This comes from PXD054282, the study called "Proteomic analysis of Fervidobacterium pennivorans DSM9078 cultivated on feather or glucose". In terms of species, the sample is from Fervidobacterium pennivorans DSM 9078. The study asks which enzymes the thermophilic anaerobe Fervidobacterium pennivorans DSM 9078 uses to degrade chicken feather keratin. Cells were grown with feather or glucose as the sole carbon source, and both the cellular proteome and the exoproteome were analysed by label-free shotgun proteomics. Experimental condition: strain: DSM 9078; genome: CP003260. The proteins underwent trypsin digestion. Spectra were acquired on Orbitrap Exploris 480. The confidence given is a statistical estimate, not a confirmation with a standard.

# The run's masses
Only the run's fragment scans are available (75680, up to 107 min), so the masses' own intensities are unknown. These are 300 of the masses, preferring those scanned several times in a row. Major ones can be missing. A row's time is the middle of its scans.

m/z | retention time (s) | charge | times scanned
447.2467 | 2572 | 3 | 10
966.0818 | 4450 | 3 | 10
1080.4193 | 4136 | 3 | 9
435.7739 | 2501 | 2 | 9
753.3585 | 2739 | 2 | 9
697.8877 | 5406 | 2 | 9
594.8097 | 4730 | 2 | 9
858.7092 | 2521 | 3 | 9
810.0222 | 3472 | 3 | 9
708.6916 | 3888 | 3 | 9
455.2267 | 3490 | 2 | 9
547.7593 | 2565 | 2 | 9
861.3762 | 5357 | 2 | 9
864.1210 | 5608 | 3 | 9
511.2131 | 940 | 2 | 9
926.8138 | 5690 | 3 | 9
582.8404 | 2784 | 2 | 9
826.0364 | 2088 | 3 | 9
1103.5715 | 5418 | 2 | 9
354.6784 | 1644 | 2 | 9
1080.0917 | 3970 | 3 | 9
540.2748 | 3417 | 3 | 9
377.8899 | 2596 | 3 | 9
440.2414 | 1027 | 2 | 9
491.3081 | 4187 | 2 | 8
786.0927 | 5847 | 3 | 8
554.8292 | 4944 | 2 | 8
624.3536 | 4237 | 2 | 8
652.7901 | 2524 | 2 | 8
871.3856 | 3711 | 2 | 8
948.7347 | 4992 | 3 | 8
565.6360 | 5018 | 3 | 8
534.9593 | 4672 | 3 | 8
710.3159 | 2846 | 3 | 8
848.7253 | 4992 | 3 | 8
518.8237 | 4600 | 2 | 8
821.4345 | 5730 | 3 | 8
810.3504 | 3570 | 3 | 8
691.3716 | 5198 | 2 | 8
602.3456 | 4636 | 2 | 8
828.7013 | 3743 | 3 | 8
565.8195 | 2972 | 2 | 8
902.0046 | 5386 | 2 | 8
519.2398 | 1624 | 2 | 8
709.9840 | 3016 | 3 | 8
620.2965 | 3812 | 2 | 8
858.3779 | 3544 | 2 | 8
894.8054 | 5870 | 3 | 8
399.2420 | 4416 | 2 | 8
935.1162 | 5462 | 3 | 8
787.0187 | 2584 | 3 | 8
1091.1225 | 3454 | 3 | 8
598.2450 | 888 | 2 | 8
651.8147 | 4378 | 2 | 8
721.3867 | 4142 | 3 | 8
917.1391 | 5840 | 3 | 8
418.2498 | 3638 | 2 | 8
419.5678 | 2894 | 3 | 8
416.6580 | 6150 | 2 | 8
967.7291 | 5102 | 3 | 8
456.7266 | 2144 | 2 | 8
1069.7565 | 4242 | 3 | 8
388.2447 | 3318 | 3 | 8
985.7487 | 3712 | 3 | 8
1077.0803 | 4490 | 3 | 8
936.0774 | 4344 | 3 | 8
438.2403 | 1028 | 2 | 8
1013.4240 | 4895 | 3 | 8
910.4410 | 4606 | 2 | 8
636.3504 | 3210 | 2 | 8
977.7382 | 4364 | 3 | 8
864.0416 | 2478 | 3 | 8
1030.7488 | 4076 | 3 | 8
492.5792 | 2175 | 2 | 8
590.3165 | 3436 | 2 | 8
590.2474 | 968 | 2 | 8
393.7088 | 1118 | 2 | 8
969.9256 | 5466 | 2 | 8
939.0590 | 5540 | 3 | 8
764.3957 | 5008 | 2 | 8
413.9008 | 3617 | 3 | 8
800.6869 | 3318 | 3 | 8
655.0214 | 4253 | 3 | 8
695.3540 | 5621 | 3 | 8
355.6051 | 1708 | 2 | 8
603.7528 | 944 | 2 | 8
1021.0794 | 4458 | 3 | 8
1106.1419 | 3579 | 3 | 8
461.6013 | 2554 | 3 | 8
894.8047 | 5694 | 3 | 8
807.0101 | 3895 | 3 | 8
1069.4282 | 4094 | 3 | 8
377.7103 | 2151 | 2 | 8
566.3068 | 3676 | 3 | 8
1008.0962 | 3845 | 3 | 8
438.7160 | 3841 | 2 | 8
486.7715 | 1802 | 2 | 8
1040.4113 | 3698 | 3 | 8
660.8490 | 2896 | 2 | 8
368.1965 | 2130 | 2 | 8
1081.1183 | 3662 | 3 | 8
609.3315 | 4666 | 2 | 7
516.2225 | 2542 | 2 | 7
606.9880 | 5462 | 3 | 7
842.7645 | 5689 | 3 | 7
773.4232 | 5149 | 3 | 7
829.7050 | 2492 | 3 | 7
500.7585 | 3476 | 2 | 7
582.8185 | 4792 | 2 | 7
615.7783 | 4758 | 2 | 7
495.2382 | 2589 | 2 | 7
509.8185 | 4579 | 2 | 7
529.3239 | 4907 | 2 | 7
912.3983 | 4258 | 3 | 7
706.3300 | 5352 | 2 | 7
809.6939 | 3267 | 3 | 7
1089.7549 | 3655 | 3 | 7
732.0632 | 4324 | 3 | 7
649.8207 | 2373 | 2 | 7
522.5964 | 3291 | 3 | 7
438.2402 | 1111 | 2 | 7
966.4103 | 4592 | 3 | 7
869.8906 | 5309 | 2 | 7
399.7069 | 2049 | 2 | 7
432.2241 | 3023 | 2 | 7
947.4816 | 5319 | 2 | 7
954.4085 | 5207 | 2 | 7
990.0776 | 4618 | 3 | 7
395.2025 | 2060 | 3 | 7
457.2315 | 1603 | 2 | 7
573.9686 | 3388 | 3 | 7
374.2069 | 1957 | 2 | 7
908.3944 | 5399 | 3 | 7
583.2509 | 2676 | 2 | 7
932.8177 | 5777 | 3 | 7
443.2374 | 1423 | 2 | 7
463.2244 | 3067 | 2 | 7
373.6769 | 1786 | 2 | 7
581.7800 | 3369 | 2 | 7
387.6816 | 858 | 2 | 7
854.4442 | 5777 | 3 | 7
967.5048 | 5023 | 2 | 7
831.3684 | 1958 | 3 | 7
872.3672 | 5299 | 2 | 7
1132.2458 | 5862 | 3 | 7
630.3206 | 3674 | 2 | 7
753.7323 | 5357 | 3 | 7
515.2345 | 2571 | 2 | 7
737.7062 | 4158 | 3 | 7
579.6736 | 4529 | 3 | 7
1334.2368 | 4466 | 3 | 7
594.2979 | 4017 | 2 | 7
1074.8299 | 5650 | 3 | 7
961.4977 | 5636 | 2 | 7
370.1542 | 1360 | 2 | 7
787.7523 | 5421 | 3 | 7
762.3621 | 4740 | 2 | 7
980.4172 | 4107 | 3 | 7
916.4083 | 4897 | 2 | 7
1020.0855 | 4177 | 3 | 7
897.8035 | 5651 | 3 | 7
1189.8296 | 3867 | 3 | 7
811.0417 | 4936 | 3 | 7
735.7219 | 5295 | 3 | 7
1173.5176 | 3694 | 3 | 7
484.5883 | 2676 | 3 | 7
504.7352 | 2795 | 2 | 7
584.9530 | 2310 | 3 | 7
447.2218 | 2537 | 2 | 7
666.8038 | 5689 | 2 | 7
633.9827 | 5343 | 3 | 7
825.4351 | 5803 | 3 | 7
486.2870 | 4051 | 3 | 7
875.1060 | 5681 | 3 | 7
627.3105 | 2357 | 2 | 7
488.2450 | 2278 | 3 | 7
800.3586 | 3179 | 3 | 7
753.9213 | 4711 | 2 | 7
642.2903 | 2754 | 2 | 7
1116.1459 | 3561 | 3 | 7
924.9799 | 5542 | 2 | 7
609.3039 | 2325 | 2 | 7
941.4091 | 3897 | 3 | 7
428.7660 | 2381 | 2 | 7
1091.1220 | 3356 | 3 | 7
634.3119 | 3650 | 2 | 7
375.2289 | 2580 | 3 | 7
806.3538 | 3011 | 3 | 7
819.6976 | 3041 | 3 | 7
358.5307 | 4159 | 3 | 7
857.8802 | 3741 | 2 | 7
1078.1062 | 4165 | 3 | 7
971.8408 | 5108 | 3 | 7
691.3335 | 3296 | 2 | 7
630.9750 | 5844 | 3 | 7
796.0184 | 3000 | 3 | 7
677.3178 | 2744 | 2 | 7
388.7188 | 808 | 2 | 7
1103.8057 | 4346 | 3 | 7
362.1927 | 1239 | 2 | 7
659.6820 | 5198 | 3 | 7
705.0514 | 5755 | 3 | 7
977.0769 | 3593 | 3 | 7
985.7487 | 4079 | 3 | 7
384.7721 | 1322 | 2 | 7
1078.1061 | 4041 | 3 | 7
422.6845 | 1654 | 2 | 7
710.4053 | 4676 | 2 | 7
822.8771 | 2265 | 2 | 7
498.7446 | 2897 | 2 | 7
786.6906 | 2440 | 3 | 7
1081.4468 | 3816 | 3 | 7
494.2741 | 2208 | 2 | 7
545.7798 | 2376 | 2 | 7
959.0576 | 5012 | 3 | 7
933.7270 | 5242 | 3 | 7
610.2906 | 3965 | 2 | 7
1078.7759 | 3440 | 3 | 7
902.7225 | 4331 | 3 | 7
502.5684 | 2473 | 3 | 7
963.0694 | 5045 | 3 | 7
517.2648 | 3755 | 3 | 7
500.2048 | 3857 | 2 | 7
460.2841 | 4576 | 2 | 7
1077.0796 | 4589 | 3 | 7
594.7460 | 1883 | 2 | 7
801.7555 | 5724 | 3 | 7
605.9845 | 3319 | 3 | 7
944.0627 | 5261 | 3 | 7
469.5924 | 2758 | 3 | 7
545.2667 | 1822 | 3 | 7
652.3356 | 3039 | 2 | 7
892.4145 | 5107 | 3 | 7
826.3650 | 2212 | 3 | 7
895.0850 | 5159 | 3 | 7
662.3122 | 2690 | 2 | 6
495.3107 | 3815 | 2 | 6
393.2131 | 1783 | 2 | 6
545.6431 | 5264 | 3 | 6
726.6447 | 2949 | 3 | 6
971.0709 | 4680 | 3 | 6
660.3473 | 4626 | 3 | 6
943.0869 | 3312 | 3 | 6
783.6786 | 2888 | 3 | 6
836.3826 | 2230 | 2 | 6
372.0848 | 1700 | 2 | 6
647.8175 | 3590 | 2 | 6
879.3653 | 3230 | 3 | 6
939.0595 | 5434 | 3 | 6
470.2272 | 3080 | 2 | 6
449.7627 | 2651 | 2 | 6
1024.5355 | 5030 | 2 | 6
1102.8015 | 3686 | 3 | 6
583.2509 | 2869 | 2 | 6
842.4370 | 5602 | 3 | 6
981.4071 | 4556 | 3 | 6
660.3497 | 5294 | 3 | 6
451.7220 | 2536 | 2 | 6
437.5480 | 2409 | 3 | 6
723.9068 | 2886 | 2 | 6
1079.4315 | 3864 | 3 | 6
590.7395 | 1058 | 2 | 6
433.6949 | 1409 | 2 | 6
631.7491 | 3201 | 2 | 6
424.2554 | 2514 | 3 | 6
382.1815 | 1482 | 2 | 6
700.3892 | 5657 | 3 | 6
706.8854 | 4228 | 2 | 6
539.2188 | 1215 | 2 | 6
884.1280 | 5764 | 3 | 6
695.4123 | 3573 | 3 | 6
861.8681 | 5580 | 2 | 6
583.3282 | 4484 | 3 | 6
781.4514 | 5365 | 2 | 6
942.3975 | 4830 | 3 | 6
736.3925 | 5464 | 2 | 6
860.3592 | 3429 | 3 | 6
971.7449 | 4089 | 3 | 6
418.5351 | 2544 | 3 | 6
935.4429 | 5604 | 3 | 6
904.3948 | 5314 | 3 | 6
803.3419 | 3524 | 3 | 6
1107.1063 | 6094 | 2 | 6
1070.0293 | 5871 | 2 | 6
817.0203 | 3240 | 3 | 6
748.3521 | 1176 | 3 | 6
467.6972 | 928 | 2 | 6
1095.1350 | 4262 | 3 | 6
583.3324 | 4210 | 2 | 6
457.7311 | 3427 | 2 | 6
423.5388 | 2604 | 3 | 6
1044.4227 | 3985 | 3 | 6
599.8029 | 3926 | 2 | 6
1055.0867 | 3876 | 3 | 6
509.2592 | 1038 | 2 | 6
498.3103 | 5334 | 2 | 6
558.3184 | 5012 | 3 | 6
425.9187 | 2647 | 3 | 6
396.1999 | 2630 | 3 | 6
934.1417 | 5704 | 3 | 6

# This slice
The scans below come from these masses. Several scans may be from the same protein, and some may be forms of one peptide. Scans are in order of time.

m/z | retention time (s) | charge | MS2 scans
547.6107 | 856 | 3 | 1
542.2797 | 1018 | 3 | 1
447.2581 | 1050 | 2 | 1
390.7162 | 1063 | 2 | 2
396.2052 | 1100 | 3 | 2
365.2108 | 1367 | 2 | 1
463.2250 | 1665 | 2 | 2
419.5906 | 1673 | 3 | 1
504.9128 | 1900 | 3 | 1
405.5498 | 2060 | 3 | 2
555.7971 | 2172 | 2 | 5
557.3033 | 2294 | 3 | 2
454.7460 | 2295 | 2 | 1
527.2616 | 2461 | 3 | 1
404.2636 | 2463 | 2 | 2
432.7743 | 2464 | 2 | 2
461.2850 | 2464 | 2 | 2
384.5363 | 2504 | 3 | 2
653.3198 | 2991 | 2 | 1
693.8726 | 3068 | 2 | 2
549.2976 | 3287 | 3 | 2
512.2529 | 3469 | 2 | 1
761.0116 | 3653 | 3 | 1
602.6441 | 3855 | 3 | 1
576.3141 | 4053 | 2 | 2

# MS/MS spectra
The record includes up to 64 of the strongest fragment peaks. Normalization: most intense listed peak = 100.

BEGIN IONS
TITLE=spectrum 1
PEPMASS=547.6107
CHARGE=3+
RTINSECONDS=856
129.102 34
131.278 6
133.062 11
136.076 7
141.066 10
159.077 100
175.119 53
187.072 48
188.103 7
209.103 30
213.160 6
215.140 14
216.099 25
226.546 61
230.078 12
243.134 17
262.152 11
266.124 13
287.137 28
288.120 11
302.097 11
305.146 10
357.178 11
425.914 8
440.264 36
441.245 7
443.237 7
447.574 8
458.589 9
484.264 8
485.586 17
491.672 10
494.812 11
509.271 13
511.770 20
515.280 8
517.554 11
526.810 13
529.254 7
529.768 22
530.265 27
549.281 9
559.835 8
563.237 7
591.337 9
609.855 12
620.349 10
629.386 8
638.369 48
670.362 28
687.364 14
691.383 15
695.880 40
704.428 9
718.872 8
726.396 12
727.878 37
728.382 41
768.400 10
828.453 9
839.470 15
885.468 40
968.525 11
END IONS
Candidate sequences:
- DADGTEKRPVM[+15.9949]IHR, strong, 90%
From: Threonine--tRNA ligase (thrS, H9UC13)
Fragment assignments: a2 at 159.077, y1 at 175.119, b2 at 187.072, y11-CH4SO++ at 638.369, y12++ isotope at 728.382, y12-CH4SO++ at 695.880, y12++ at 727.878, y11++ at 670.362, y12+++ at 485.586, y8++ at 526.810, b3 at 302.097, GTE internal at 288.120, y8-CH4SO++ at 494.812, y9++ at 591.337, y12-H2O++ at 718.872

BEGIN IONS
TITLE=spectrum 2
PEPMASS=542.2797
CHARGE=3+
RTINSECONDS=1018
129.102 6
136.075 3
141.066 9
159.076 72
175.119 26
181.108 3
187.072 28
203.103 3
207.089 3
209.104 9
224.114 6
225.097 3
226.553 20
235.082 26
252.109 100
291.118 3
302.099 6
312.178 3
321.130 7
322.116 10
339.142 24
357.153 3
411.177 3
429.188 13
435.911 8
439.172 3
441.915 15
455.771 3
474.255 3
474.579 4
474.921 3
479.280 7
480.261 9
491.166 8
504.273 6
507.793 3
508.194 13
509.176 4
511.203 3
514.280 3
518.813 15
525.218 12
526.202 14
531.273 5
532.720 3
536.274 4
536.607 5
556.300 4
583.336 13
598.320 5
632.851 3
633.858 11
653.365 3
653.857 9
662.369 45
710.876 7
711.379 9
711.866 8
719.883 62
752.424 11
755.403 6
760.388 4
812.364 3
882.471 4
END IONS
Against scan 1, this peptide measures about 15.99 Da lighter. Shared peaks include scan 1's b2, b3 and y1. Moved by the same mass, divided by the ion's charge: scan 1's y8++ to 518.813, y9++ to 583.336, y11++ to 662.369, y12++ to 719.883, y12+++ to 480.261.
Candidate sequences:
- DADGTEKRPVMIHR, very strong, 99%
From: Threonine--tRNA ligase (thrS, H9UC13)
Fragment assignments: a2 at 159.076, y12++ at 719.883, y11++ at 662.369, b2 at 187.072, y1 at 175.119, y8++ at 518.813, y11+++ at 441.915, y9++ at 583.336, y6 at 752.424, y10++ at 633.858, y12+++ at 480.261, y12-H2O++ isotope at 711.379, y11-NH3++ at 653.857, y12-H2O++ at 710.876, y13++ at 755.403, b3 at 302.099, p-NH3+++ at 536.607, p-H2O+++ at 536.274, y4 at 556.300, y2 at 312.178, y11-H2O++ at 653.365

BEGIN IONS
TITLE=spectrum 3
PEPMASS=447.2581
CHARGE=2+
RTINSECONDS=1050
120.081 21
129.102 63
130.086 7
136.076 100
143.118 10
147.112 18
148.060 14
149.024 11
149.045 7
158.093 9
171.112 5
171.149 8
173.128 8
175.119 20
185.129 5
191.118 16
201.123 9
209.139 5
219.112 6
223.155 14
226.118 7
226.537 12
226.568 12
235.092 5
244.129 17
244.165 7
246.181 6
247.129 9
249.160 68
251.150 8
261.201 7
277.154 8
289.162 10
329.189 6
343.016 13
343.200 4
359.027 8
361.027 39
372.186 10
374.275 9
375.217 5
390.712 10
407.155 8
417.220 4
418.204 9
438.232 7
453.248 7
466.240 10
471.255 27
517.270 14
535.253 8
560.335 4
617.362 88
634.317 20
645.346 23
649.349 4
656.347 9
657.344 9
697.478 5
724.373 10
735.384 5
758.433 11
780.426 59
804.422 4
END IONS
Candidate sequences:
- IYGADKVK, very strong, 99%
From: Threonine--tRNA ligase (thrS, H9UC13)
Fragment assignments: imm. Y at 136.076, y6 at 617.362, a2 at 249.160, y1-H2O at 129.102, y7 at 780.426, y1 at 147.112, y7++ at 390.712, GADK internal at 372.186, y3 at 374.275, YGAD internal at 407.155, b2 at 277.154, y1-NH3 at 130.086, y2 at 246.181, y5 at 560.335

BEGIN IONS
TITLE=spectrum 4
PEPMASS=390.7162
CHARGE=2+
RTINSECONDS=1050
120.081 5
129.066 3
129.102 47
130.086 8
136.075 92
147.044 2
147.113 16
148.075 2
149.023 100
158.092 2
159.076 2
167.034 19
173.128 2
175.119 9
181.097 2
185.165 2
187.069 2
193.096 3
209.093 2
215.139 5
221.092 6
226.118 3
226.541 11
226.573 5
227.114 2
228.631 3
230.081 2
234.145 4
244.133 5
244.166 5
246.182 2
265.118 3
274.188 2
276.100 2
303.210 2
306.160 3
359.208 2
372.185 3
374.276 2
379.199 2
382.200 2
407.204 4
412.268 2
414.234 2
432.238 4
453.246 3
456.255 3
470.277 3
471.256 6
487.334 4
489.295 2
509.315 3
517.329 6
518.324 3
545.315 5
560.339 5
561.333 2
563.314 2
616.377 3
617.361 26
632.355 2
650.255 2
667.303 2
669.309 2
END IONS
Relative to scan 3, this peptide measures about 113.08 Da lighter. Shared peaks include that scan's y1, y2, y3, y5 and y6.
Candidate sequences:
- YGADKVK, very strong, 99%
From: Threonine--tRNA ligase (thrS, H9UC13)
Fragment assignments: imm. Y at 136.075, y1-H2O at 129.102, y6 at 617.361, y1 at 147.113, y1-NH3 at 130.086, b2 at 221.092, y5 at 560.339, a2 at 193.096, GADK internal at 372.185, y2 at 246.182, y3 at 374.276, p-NH3++ at 382.200, ADKV internal at 414.234

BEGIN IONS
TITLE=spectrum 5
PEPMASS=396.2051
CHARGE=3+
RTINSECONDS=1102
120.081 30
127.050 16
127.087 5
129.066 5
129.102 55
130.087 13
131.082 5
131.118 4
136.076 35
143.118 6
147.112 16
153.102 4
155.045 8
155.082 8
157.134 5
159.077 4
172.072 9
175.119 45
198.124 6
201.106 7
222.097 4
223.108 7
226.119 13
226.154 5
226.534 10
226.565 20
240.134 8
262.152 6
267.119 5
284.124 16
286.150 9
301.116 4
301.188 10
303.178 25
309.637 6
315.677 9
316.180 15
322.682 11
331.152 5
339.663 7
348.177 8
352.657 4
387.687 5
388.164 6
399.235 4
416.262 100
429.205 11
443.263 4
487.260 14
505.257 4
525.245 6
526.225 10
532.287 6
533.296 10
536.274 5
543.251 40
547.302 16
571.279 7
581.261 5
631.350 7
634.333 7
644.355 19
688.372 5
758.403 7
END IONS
Candidate sequences:
- GNEKNPMLQR, very strong, 99%
From: Threonine--tRNA ligase (thrS, H9UC13)
Fragment assignments: y3 at 416.262, y1 at 175.119, b5 at 543.251, y2 at 303.178, y5 at 644.355, y4 at 547.302, y5++ at 322.682, b4 at 429.205, b5-NH3 at 526.225, b2 at 172.072, y2-NH3 at 286.150, b2-NH3 at 155.045, y6 at 758.403, b5-H2O at 525.245, b3 at 301.116, y3-NH3 at 399.235

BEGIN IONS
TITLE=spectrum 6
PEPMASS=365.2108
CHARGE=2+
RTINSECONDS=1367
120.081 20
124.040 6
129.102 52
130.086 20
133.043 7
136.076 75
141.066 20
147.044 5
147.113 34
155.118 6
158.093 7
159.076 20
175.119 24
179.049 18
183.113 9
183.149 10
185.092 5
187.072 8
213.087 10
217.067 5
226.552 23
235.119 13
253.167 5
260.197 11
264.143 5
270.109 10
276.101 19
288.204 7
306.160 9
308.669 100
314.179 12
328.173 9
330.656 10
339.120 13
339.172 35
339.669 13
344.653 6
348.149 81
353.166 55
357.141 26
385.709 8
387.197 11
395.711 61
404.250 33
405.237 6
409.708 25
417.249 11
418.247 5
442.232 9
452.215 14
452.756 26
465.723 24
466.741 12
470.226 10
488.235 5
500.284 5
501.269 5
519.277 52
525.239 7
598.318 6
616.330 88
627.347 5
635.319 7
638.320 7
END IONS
Candidate sequences:
- LPDGSIK, strong, 90%
From: Threonine--tRNA ligase (thrS, H9UC13)
Fragment assignments: y6++ at 308.669, y6 at 616.330, y5 at 519.277, y1-H2O at 129.102, y1 at 147.113, y4 at 404.250, PDGS internal at 357.141, y1-NH3 at 130.086, b5-H2O at 452.215, y2 at 260.197, PDG internal at 270.109, a2 at 183.149, b5 at 470.226, a5 at 442.232, y6-H2O at 598.318, y5-H2O at 501.269

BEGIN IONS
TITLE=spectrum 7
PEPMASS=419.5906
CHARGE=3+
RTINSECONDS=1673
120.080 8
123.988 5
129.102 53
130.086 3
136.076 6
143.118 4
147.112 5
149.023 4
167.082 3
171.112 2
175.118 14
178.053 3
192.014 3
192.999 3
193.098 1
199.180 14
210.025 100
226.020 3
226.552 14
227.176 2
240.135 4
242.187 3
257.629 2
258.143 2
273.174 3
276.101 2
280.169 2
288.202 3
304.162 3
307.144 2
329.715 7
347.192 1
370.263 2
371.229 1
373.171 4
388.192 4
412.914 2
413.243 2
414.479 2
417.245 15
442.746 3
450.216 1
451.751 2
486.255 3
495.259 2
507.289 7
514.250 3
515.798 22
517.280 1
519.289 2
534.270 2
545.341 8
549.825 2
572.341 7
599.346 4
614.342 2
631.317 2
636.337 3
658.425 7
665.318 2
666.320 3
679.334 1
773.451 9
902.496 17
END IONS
Candidate sequences:
- IIKEDLKIER, very strong, 99%
From: Threonine--tRNA ligase (thrS, H9UC13)
Fragment assignments: y8++ at 515.798, y7 at 902.496, y3 at 417.245, a2 at 199.180, y1 at 175.118, y6 at 773.451, y4 at 545.341, y5++ at 329.715, y9++ at 572.341, y8-NH3++ at 507.289, y5 at 658.425, KED internal at 373.171, b5 at 599.346, y2 at 304.162, y4++ at 273.174, y7-H2O++ at 442.746, IKED internal at 486.255, b2 at 227.176, y7++ at 451.751, IKE internal at 371.229

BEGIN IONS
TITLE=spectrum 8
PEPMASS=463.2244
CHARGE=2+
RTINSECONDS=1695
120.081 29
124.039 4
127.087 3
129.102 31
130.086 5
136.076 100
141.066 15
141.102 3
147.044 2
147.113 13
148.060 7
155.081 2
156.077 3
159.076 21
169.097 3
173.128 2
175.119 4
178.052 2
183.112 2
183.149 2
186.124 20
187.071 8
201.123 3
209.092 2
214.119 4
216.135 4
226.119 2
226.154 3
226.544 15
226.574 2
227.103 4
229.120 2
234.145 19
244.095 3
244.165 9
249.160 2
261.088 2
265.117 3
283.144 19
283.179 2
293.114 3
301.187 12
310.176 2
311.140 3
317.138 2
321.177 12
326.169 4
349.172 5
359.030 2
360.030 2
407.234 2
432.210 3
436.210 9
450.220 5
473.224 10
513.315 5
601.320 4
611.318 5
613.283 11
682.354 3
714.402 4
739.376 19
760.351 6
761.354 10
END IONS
Candidate sequences:
- GEGAFYGPK, very strong, 99%
From: Threonine--tRNA ligase (thrS, H9UC13)
Fragment assignments: imm. Y at 136.076, y1-H2O at 129.102, imm. F at 120.081, a2 at 159.076, FY-CO internal at 283.144, y7 at 739.376, y1 at 147.113, y3 at 301.187, y2 at 244.165, b2 at 187.071, y5 at 611.318, y1-NH3 at 130.086, y2-H2O at 226.154, FY internal at 311.140, GP-CO internal at 127.087, y6 at 682.354, b3 at 244.095, GP internal at 155.081

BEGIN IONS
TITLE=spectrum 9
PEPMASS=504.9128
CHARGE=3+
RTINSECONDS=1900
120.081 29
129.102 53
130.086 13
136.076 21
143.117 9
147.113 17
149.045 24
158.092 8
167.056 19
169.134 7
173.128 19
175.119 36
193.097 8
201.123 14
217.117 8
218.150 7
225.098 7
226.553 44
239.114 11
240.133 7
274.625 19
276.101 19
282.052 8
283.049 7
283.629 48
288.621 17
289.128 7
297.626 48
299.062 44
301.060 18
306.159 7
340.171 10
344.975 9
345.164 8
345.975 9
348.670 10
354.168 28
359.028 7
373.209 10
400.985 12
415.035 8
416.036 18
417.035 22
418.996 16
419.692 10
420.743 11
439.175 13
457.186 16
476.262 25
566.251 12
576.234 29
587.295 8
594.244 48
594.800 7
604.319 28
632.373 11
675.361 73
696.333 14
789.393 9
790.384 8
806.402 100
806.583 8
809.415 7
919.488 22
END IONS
Candidate sequences:
- HTMSHIMAQAVMR, very strong, 99%
From: Threonine--tRNA ligase (thrS, H9UC13)
Fragment assignments: y7 at 806.402, y6 at 675.361, b5++ at 297.626, b5 at 594.244, y1 at 175.119, b5-H2O at 576.234, y5 at 604.319, b6++ at 354.168, y4 at 476.262, y8 at 919.488, b5-H2O++ at 288.621, b4 at 457.186, b4-H2O at 439.175, a5 at 566.251, b2 at 239.114, b7++ at 419.692, y1-NH3 at 158.092, y5-NH3 at 587.295, b6-H2O++ at 345.164, y2 at 306.159, y2-NH3 at 289.128, SH internal at 225.098

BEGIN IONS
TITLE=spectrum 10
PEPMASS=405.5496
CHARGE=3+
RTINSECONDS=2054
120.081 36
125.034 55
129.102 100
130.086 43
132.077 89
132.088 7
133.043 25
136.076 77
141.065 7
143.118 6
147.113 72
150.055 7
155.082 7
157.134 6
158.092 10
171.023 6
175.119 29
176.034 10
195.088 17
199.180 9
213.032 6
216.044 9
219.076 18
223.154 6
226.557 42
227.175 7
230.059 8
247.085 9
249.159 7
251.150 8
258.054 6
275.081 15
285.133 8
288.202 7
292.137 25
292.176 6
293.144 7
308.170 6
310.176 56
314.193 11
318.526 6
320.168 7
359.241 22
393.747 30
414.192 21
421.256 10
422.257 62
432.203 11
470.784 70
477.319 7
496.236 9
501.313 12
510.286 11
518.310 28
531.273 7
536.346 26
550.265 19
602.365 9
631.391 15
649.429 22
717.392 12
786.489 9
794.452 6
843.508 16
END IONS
Candidate sequences:
- NC[+57.0215]PGHILIYK, very strong, 99%
From: Threonine--tRNA ligase (thrS, H9UC13)
Fragment assignments: y1-H2O at 129.102, imm. Y at 136.076, y1 at 147.113, y8++ at 470.784, y7++ at 422.257, y2 at 310.176, y1-NH3 at 130.086, y6++ at 393.747, PGHIL internal at 518.310, y4 at 536.346, imm. C(cam) at 133.043, y5 at 649.429, y7 at 843.508, b2 at 275.081, PGHILI internal at 631.391, y8+++ at 314.193, GHIL internal at 421.256, y6 at 786.489, a2 at 247.085, HILI internal at 477.319, GHI internal at 308.170, b2-NH3 at 258.054

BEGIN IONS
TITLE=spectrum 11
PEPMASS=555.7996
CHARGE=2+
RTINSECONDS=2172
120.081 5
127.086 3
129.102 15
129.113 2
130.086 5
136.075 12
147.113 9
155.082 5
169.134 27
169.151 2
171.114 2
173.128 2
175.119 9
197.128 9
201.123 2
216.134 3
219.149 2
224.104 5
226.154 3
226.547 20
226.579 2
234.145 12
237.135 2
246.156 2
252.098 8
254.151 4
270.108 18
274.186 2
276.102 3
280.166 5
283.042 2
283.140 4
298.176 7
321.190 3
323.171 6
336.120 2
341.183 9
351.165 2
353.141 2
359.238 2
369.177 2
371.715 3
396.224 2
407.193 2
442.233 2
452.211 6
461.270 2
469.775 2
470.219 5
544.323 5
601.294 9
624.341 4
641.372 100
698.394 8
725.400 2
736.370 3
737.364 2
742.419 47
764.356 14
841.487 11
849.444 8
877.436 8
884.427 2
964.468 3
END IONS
Candidate sequences:
- DGPVTPGQIAR, very strong, 99%
From: Threonine--tRNA ligase (thrS, H9UC13)
Fragment assignments: y6 at 641.372, y7 at 742.419, PV-CO internal at 169.134, b3 at 270.108, y8 at 841.487, PV internal at 197.128, a4 at 341.183, y1 at 175.119, b3-H2O at 252.098, PVT internal at 298.176, b5-H2O at 452.211, PVT-H2O internal at 280.166, GP internal at 155.082, y5 at 544.323, b5 at 470.219, PGQ internal at 283.140, GPV internal at 254.151, y6-NH3 at 624.341, y6++ at 321.190, GP-CO internal at 127.086, y7++ at 371.715, y2 at 246.156, VT internal at 201.123, b4 at 369.177, y9++ at 469.775, PGQI internal at 396.224, imm. R at 129.113, b4-H2O at 351.165, y7-NH3 at 725.400, y3 at 359.238, a5 at 442.233, VT-CO internal at 173.128

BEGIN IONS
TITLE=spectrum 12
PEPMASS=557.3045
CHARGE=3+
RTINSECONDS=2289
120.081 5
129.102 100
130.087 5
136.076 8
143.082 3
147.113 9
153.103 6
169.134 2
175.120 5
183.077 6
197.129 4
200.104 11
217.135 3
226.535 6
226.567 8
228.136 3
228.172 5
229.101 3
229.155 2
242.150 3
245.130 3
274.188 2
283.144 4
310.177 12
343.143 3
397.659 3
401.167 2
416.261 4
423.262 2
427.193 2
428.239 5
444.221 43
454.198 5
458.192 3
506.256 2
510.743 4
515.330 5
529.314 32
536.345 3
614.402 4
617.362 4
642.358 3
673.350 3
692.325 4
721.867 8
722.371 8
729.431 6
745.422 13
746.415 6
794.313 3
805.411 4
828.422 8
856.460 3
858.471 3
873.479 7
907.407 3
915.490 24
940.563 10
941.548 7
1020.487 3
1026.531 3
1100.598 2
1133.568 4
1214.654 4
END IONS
Relative to scan 10, this peptide measures about 455.26 Da heavier. Recurring here: scan 10's y1, y2 and y4.
Candidate sequences:
- VKPMNC[+57.0215]PGHILIYK, strong, 90%
From: Threonine--tRNA ligase (thrS, H9UC13)
Fragment assignments: y1-H2O at 129.102, y2 at 310.177, y8 at 940.563, y1 at 147.113, y12++ isotope at 722.371, y12++ at 721.867, imm. Y at 136.076, b2 at 228.172, y1-NH3 at 130.087, y10 at 1214.654, y4 at 536.345, y11++ at 673.350, y3 at 423.262, y9 at 1100.598

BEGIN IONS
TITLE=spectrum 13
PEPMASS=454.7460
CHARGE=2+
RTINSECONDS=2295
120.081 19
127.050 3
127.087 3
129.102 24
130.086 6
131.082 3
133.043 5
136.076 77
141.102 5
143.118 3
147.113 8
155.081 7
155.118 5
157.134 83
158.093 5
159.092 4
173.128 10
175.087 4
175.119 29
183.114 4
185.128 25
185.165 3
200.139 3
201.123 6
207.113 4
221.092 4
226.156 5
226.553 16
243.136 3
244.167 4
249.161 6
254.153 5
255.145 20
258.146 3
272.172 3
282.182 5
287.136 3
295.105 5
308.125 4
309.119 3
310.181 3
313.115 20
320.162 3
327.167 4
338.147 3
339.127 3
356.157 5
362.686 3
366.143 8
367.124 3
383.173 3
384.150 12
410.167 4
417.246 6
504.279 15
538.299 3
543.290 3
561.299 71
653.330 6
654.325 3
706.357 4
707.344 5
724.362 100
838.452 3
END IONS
Candidate sequences:
- ALYGSLER, very strong, 99%
From: Threonine--tRNA ligase (thrS, H9UC13)
Fragment assignments: y6 at 724.362, a2 at 157.134, imm. Y at 136.076, y5 at 561.299, y1 at 175.119, b2 at 185.128, y4 at 504.279, SL-CO internal at 173.128, SL internal at 201.123, y3 at 417.246, y1-NH3 at 158.093, YG internal at 221.092, SL-H2O internal at 183.114, y6-H2O at 706.357, YGS internal at 308.125, y2-NH3 at 287.136, y5-H2O at 543.290, y6++ at 362.686, LE internal at 243.136, GSL internal at 258.146

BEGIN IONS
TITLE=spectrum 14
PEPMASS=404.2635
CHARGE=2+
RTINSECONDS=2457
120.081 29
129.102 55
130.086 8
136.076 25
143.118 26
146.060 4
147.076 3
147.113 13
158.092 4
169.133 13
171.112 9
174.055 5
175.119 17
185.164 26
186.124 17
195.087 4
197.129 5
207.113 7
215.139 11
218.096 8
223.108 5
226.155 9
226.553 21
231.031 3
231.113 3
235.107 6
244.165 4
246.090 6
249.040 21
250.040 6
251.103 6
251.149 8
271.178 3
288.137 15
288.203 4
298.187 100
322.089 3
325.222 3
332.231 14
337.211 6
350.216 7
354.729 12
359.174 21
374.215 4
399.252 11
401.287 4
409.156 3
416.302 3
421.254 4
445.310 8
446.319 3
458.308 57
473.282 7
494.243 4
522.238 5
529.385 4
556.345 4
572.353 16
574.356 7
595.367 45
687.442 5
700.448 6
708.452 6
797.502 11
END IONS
Candidate sequences:
- VLHGLLR, very strong, 99%
From: Threonine--tRNA ligase (thrS, H9UC13)
Fragment assignments: y5++ at 298.187, y4 at 458.308, y5 at 595.367, a2 at 185.164, y1 at 175.119, y6++ at 354.729, b3 at 350.216, y6 at 708.452, y1-NH3 at 158.092, LHGL internal at 421.254, y3 at 401.287, y2 at 288.203, y2-NH3 at 271.178

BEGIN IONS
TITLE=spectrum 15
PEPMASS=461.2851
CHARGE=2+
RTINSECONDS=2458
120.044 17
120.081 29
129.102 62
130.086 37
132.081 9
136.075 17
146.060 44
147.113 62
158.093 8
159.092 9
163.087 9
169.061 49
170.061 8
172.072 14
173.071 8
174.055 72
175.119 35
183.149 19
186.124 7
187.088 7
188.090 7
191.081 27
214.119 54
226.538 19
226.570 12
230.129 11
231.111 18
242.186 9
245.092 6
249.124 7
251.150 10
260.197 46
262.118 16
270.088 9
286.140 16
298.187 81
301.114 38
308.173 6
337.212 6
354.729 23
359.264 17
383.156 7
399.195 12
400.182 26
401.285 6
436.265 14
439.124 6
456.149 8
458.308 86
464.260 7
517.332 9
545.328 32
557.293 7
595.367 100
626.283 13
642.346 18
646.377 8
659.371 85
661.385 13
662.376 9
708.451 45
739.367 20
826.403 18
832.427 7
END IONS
Relative to scan 14, this peptide measures about 114.04 Da heavier. The peaks in common include that scan's y1, y3, y4, y5, y5++, y6 and y6++. Moved by the same mass: that scan's b3 to 464.260 (b5 here).
Candidate sequences:
- GGVLHGLLR, very strong, 99%
From: Threonine--tRNA ligase (thrS, H9UC13)
Fragment assignments: y5 at 595.367, y4 at 458.308, y5++ at 298.187, b3 at 214.119, y6 at 708.451, y1 at 175.119, y6++ at 354.729, a5 at 436.265, y1-NH3 at 158.093, b5 at 464.260, a3 at 186.124, LHG internal at 308.173, y3 at 401.285

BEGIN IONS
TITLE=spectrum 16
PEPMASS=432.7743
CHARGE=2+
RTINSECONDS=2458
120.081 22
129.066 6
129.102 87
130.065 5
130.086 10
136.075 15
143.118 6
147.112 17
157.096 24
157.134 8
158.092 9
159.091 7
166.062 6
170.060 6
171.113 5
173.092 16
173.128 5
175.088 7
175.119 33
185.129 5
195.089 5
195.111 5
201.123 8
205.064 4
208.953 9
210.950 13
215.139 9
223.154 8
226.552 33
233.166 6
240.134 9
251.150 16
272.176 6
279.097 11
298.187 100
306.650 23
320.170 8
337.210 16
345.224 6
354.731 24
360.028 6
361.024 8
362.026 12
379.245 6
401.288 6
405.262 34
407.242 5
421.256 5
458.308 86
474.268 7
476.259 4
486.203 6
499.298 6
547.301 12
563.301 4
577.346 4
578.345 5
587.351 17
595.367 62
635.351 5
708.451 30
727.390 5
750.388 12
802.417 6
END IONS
Against scan 14, the neutral mass is about 57.02 Da heavier. Recurring here: that scan's y1, y3, y4, y5, y5++, y6 and y6++. Shifted by that mass: that scan's b3 to 407.242 (b4 here).
Candidate sequences:
- GVLHGLLR, very strong, 99%
From: Threonine--tRNA ligase (thrS, H9UC13)
Fragment assignments: y5++ at 298.187, a2 at 129.102, y4 at 458.308, y5 at 595.367, y1 at 175.119, y6 at 708.451, y6++ at 354.731, b2 at 157.096, LH internal at 251.150, y1-NH3 at 158.092, LH-CO internal at 223.154, GL-CO internal at 143.118, a4 at 379.245, y3 at 401.288, HG internal at 195.089, GL internal at 171.113, LHGL internal at 421.256, y5-NH3 at 578.345, b4 at 407.242, b6 at 577.346

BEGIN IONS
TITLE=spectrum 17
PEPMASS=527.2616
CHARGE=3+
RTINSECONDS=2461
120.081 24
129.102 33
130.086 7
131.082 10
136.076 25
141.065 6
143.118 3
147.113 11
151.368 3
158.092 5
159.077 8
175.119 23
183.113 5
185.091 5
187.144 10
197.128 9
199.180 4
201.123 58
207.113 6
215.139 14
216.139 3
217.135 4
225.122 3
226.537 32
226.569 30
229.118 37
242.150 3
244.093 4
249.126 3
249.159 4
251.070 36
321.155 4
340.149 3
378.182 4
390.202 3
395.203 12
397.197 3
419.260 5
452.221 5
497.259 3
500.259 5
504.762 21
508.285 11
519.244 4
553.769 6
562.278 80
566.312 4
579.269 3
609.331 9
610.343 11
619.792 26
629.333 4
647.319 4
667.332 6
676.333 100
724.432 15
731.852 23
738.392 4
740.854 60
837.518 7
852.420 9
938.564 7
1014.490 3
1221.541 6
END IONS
Candidate sequences:
- VELDDRNETLGYR, very strong, 99%
From: Threonine--tRNA ligase (thrS, H9UC13)
Fragment assignments: y11++ at 676.333, y9++ at 562.278, y12++ at 740.854, a2 at 201.123, b2 at 229.118, y10++ at 619.792, imm. Y at 136.076, y1 at 175.119, y12-H2O++ at 731.852, y8++ at 504.762, TL internal at 215.139, y3 at 395.203, y4 at 508.285, TL-CO internal at 187.144, y5 at 609.331, y7 at 852.420, TL-H2O internal at 197.128, y9-NH3++ at 553.769, y10-NH3 at 1221.541, y11-H2O++ at 667.332, y1-NH3 at 158.092, NE internal at 244.093, y2-NH3 at 321.155, TL internal isotope at 216.139

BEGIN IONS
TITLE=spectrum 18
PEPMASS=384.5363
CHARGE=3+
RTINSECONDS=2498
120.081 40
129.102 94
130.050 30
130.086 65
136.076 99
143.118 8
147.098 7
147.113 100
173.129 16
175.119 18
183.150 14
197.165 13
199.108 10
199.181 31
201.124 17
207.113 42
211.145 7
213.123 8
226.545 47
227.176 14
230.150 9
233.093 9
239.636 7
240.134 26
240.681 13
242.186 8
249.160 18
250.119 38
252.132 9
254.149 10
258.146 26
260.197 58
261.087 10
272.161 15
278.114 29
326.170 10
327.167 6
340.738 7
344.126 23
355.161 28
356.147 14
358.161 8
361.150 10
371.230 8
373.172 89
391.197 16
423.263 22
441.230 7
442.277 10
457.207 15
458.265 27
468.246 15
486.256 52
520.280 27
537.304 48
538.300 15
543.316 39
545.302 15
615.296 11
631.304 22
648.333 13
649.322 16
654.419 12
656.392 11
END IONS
Candidate sequences:
- KEDLENYLK, very strong, 99%
From: Threonine--tRNA ligase (thrS, H9UC13)
Fragment assignments: y1 at 147.113, imm. Y at 136.076, y1-H2O at 129.102, b3 at 373.172, y1-NH3 at 130.086, y2 at 260.197, b4 at 486.256, y4 at 537.304, NY-CO internal at 250.119, NY internal at 278.114, b3-H2O at 355.161, y4-NH3 at 520.280, a4 at 458.265, b2 at 258.146, b2-H2O at 240.134, y3 at 423.263, NYL internal at 391.197, y5-NH3 at 649.322, b4-H2O at 468.246, b3-NH3 at 356.147, y5-H2O at 648.333, b5 at 615.296, a2 at 230.150, y2-H2O at 242.186, EDL internal at 358.161

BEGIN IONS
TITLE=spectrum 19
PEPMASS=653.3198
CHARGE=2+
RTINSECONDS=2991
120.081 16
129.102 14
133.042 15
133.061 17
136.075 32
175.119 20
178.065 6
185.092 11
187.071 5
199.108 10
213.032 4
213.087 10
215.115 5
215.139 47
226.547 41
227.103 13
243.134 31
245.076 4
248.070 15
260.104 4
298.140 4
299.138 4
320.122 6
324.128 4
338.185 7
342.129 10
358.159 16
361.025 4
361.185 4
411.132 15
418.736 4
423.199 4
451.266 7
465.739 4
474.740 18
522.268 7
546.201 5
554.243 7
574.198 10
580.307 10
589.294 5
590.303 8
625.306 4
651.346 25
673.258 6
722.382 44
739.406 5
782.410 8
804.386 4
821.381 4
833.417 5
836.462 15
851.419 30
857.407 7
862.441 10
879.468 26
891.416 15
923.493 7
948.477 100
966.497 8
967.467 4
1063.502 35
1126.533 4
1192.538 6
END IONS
Candidate sequences:
- LEDPEAAEIYR, very strong, 99%
From: Threonine--tRNA ligase (thrS, H9UC13)
Fragment assignments: y8 at 948.477, a2 at 215.139, y6 at 722.382, y9 at 1063.502, imm. Y at 136.075, b2 at 243.134, y7 at 851.419, y5 at 651.346, y1 at 175.119, y8++ at 474.740, b3 at 358.159, PE internal at 227.103, DP-CO internal at 185.092, y4 at 580.307, EDP internal at 342.129, PE-CO internal at 199.108, DP internal at 213.087, y3 at 451.266, y2 at 338.185, y10 at 1192.538, y7-H2O at 833.417, ED internal at 245.076, PEA internal at 298.140, y8-H2O++ at 465.739

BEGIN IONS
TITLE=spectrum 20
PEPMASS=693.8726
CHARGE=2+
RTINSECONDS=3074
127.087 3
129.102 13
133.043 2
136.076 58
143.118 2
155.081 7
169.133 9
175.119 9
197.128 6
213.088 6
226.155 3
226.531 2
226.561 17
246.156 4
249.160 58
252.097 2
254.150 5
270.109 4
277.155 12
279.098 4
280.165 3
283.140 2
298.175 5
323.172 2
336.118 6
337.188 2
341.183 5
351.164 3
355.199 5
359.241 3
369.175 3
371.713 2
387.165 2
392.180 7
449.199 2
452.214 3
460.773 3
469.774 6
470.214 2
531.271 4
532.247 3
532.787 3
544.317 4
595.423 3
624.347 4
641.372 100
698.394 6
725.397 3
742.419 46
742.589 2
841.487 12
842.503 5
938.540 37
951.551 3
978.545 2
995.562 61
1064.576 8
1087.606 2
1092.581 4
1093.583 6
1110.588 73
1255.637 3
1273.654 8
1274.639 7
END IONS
Relative to scan 11, this peptide measures about 276.15 Da heavier. Recurring here: that scan's y2, y3, y5, y6, y7, y7++, y8 and y9++.
Candidate sequences:
- IYDGPVTPGQIAR, very strong, 99%
From: Threonine--tRNA ligase (thrS, H9UC13)
Fragment assignments: y6 at 641.372, y11 at 1110.588, y10 at 995.562, imm. Y at 136.076, a2 at 249.160, y7 at 742.419, y9 at 938.540, y8 at 841.487, b2 at 277.155, PV-CO internal at 169.133, y1 at 175.119, y12 at 1273.654, b3 at 392.180, GP internal at 155.081, YDG internal at 336.118, y9++ at 469.774, PV internal at 197.128, y11-H2O isotope at 1093.583, GPV internal at 254.150, GPVT internal at 355.199, PVT internal at 298.175, y11-H2O at 1092.581, y6-NH3 at 624.347, DGP internal at 270.109, y5 at 544.317, YD internal at 279.098, y2 at 246.156, DGPV internal at 369.175, y12-H2O at 1255.637, GP-CO internal at 127.087, y3 at 359.241, y7-NH3 at 725.397, PVT-H2O internal at 280.165, y9-H2O++ at 460.773, y7++ at 371.713, PGQ internal at 283.140, b4 at 449.199

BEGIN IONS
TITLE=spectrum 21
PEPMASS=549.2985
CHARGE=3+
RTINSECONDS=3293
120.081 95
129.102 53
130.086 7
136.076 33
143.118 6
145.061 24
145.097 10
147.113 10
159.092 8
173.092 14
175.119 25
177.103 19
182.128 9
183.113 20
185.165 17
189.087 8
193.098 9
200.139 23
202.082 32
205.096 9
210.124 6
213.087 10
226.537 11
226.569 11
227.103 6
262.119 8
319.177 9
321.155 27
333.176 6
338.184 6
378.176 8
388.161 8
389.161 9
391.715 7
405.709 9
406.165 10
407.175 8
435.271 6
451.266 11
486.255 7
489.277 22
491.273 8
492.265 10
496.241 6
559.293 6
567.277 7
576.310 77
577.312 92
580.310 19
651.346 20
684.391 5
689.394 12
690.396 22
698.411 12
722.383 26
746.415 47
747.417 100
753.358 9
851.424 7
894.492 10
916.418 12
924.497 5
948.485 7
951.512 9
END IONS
Compared with scan 19, this peptide measures about 340.25 Da heavier. Recurring here: scan 19's y1, y2, y3, y4, y5, y6, y7 and y8. Moved by the same mass: that scan's b3 to 698.411 (b6 here).
Candidate sequences:
- IVKLEDPEAAEIYR, very strong, 99%
From: Threonine--tRNA ligase (thrS, H9UC13)
Fragment assignments: imm. Y at 136.076, y2-NH3 at 321.155, y6 at 722.383, y1 at 175.119, b9-H2O++ at 489.277, y5 at 651.346, y4 at 580.310, a2 at 185.165, b6 at 698.411, y3 at 451.266, y8 at 948.485, KLED internal at 486.255, y7 at 851.424, y2 at 338.184, b8 at 924.497
Likely co-fragmented peptide: QVPDYKYWAYGEK [z=3] - y1 at 147.113, y3 at 333.176, y4 at 496.241, y5 at 567.277, y6 at 753.358, y7 at 916.418

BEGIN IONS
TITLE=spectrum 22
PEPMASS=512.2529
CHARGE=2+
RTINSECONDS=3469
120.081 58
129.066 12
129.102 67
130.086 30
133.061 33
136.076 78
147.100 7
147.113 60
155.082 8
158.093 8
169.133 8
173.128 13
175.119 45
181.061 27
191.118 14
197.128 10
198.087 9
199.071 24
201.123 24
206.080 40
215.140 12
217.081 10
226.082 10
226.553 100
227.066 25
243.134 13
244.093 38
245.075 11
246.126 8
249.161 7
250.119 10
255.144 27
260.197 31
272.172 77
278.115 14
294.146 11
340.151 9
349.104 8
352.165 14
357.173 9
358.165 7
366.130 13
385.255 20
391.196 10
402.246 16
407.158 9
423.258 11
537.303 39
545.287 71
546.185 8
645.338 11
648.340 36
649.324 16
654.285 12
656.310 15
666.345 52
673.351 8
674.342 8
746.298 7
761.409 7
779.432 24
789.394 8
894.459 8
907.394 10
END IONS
Against scan 18, this peptide measures about 128.10 Da lighter. Shared peaks include that scan's y1, y2, y3 and y4. Shifted by that mass: that scan's b3 to 245.075 (b2 here), b4 to 358.165 (b3 here).
Candidate sequences:
- EDLENYLK, very strong, 99%
From: Threonine--tRNA ligase (thrS, H9UC13)
Fragment assignments: imm. Y at 136.076, y1-H2O at 129.102, y1 at 147.113, y5 at 666.345, y4 at 537.303, y5-H2O at 648.340, y2 at 260.197, y1-NH3 at 130.086, b2-H2O at 227.066, y6 at 779.432, y5-NH3 at 649.324, y3 at 423.258, b2 at 245.075, a2 at 217.081, NYL internal at 391.196, b3-H2O at 340.151, ENY internal at 407.158, y7 at 894.459, b6-H2O at 746.298, y6-H2O at 761.409, b3 at 358.165

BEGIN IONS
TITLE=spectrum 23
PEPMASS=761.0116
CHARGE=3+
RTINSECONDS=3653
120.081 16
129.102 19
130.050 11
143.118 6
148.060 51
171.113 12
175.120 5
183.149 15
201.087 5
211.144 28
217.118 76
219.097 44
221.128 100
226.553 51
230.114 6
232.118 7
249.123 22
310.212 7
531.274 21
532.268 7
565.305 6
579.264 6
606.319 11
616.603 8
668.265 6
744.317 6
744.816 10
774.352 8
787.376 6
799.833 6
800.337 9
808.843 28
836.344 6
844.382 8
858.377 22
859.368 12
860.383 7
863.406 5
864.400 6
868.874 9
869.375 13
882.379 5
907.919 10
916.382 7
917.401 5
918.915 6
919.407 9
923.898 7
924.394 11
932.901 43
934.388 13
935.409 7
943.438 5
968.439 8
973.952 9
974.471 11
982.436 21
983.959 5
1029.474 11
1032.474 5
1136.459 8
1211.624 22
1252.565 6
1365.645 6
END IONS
Candidate sequences:
- TFTQDDAHIFC[+57.0215]REDQVVAE, very strong, 99%
From: Threonine--tRNA ligase (thrS, H9UC13)
Fragment assignments: a2 at 221.128, y1 at 148.060, y2 at 219.097, b15++ at 932.901, b2 at 249.123, b16++ at 982.436, imm. F at 120.081, b14++ isotope at 869.375, y1-H2O at 130.050, b9 at 1029.474, b15-NH3++ at 924.394, b14++ at 868.874, b8 at 916.382, b15-H2O++ at 923.898, y10 at 1252.565, y11 at 1365.645, y13++ at 787.376, y2-H2O at 201.087

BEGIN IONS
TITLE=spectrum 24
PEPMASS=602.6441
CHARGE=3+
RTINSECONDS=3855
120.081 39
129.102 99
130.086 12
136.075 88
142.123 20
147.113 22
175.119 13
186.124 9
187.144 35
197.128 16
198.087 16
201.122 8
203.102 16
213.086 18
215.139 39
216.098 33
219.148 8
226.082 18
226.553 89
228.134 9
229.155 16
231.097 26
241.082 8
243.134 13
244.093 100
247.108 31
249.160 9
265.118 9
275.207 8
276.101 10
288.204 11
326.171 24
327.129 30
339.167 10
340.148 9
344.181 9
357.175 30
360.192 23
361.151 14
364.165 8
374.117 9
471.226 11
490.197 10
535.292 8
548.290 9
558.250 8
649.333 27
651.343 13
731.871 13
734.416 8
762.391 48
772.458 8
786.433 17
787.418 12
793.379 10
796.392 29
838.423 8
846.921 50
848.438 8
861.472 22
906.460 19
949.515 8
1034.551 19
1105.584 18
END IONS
Candidate sequences:
- ITEEDLAKIEEEMKK, very strong, 99%
From: Threonine--tRNA ligase (thrS, H9UC13)
Fragment assignments: y1-H2O at 129.102, y14++ at 846.921, b2 at 215.139, a2 at 187.144, y13++ at 796.392, b3-H2O at 326.171, y1 at 147.113, y8 at 1034.551, y7 at 906.460, y9 at 1105.584, b2-H2O at 197.128, y12++ at 731.871, y1-NH3 at 130.086, y6 at 793.379, b3 at 344.181, EED internal at 374.117, y2 at 275.207, y4 at 535.292

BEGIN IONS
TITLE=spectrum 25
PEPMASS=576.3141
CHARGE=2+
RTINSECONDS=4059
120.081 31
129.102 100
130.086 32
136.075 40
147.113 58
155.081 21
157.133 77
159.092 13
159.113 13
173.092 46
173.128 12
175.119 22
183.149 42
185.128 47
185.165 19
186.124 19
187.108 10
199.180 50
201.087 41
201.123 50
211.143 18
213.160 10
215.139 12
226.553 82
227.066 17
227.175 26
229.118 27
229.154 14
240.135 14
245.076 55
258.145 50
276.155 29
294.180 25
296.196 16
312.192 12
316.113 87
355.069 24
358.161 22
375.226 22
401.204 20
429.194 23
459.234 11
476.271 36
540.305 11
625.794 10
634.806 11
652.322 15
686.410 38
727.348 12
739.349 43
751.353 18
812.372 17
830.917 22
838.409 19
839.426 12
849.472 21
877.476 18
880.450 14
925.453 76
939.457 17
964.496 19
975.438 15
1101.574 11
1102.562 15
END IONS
Candidate sequences:
- LLSVSGAYWR, very strong, 99%
From: Threonine--tRNA ligase (thrS, H9UC13)
Fragment assignments: y8 at 925.453, a2 at 199.180, y6 at 739.349, imm. Y at 136.075, b2 at 227.175, y1 at 175.119, y7 at 838.409, b3-H2O at 296.196, y5 at 652.322, imm. W at 159.092

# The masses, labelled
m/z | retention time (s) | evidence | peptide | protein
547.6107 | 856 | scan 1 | DADGTEKRPVM[+15.9949]IHR | thrS
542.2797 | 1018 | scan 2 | DADGTEKRPVMIHR | thrS
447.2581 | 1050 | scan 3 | IYGADKVK | thrS
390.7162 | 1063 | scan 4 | YGADKVK | thrS
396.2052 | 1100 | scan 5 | GNEKNPMLQR | thrS
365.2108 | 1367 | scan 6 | LPDGSIK | thrS
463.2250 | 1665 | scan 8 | GEGAFYGPK | thrS
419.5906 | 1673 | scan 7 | IIKEDLKIER | thrS
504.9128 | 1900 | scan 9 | HTMSHIMAQAVMR | thrS
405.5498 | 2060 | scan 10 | NC[+57.0215]PGHILIYK | thrS
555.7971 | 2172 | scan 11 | DGPVTPGQIAR | thrS
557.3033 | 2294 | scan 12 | VKPMNC[+57.0215]PGHILIYK | thrS
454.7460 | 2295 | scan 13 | ALYGSLER | thrS
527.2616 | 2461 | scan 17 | VELDDRNETLGYR | thrS
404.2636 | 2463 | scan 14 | VLHGLLR | thrS
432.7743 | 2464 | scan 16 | GVLHGLLR | thrS
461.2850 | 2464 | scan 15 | GGVLHGLLR | thrS
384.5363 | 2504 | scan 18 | KEDLENYLK | thrS
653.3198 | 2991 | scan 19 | LEDPEAAEIYR | thrS
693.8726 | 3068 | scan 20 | IYDGPVTPGQIAR | thrS
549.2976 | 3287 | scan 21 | IVKLEDPEAAEIYR | thrS
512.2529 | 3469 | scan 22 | EDLENYLK | thrS
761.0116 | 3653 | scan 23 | TFTQDDAHIFC[+57.0215]REDQVVAE | thrS
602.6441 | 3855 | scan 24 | ITEEDLAKIEEEMKK | thrS
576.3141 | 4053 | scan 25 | LLSVSGAYWR | thrS

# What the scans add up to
- Scans 1, 2, 3, 4, 5, 6, 7, 8, 9, 10, 11, 12, 13, 14, 15, 16, 17, 18, 19, 20, 21, 22, 23, 24 and 25: 24 peptides of Threonine--tRNA ligase (thrS, H9UC13). These scans cover residues 7-26, 60-94, 116-140, 200-219, 228-236, 332-345, 370-378, 381-399, 459-467, 501-522 and 571-583 of its 643 residues.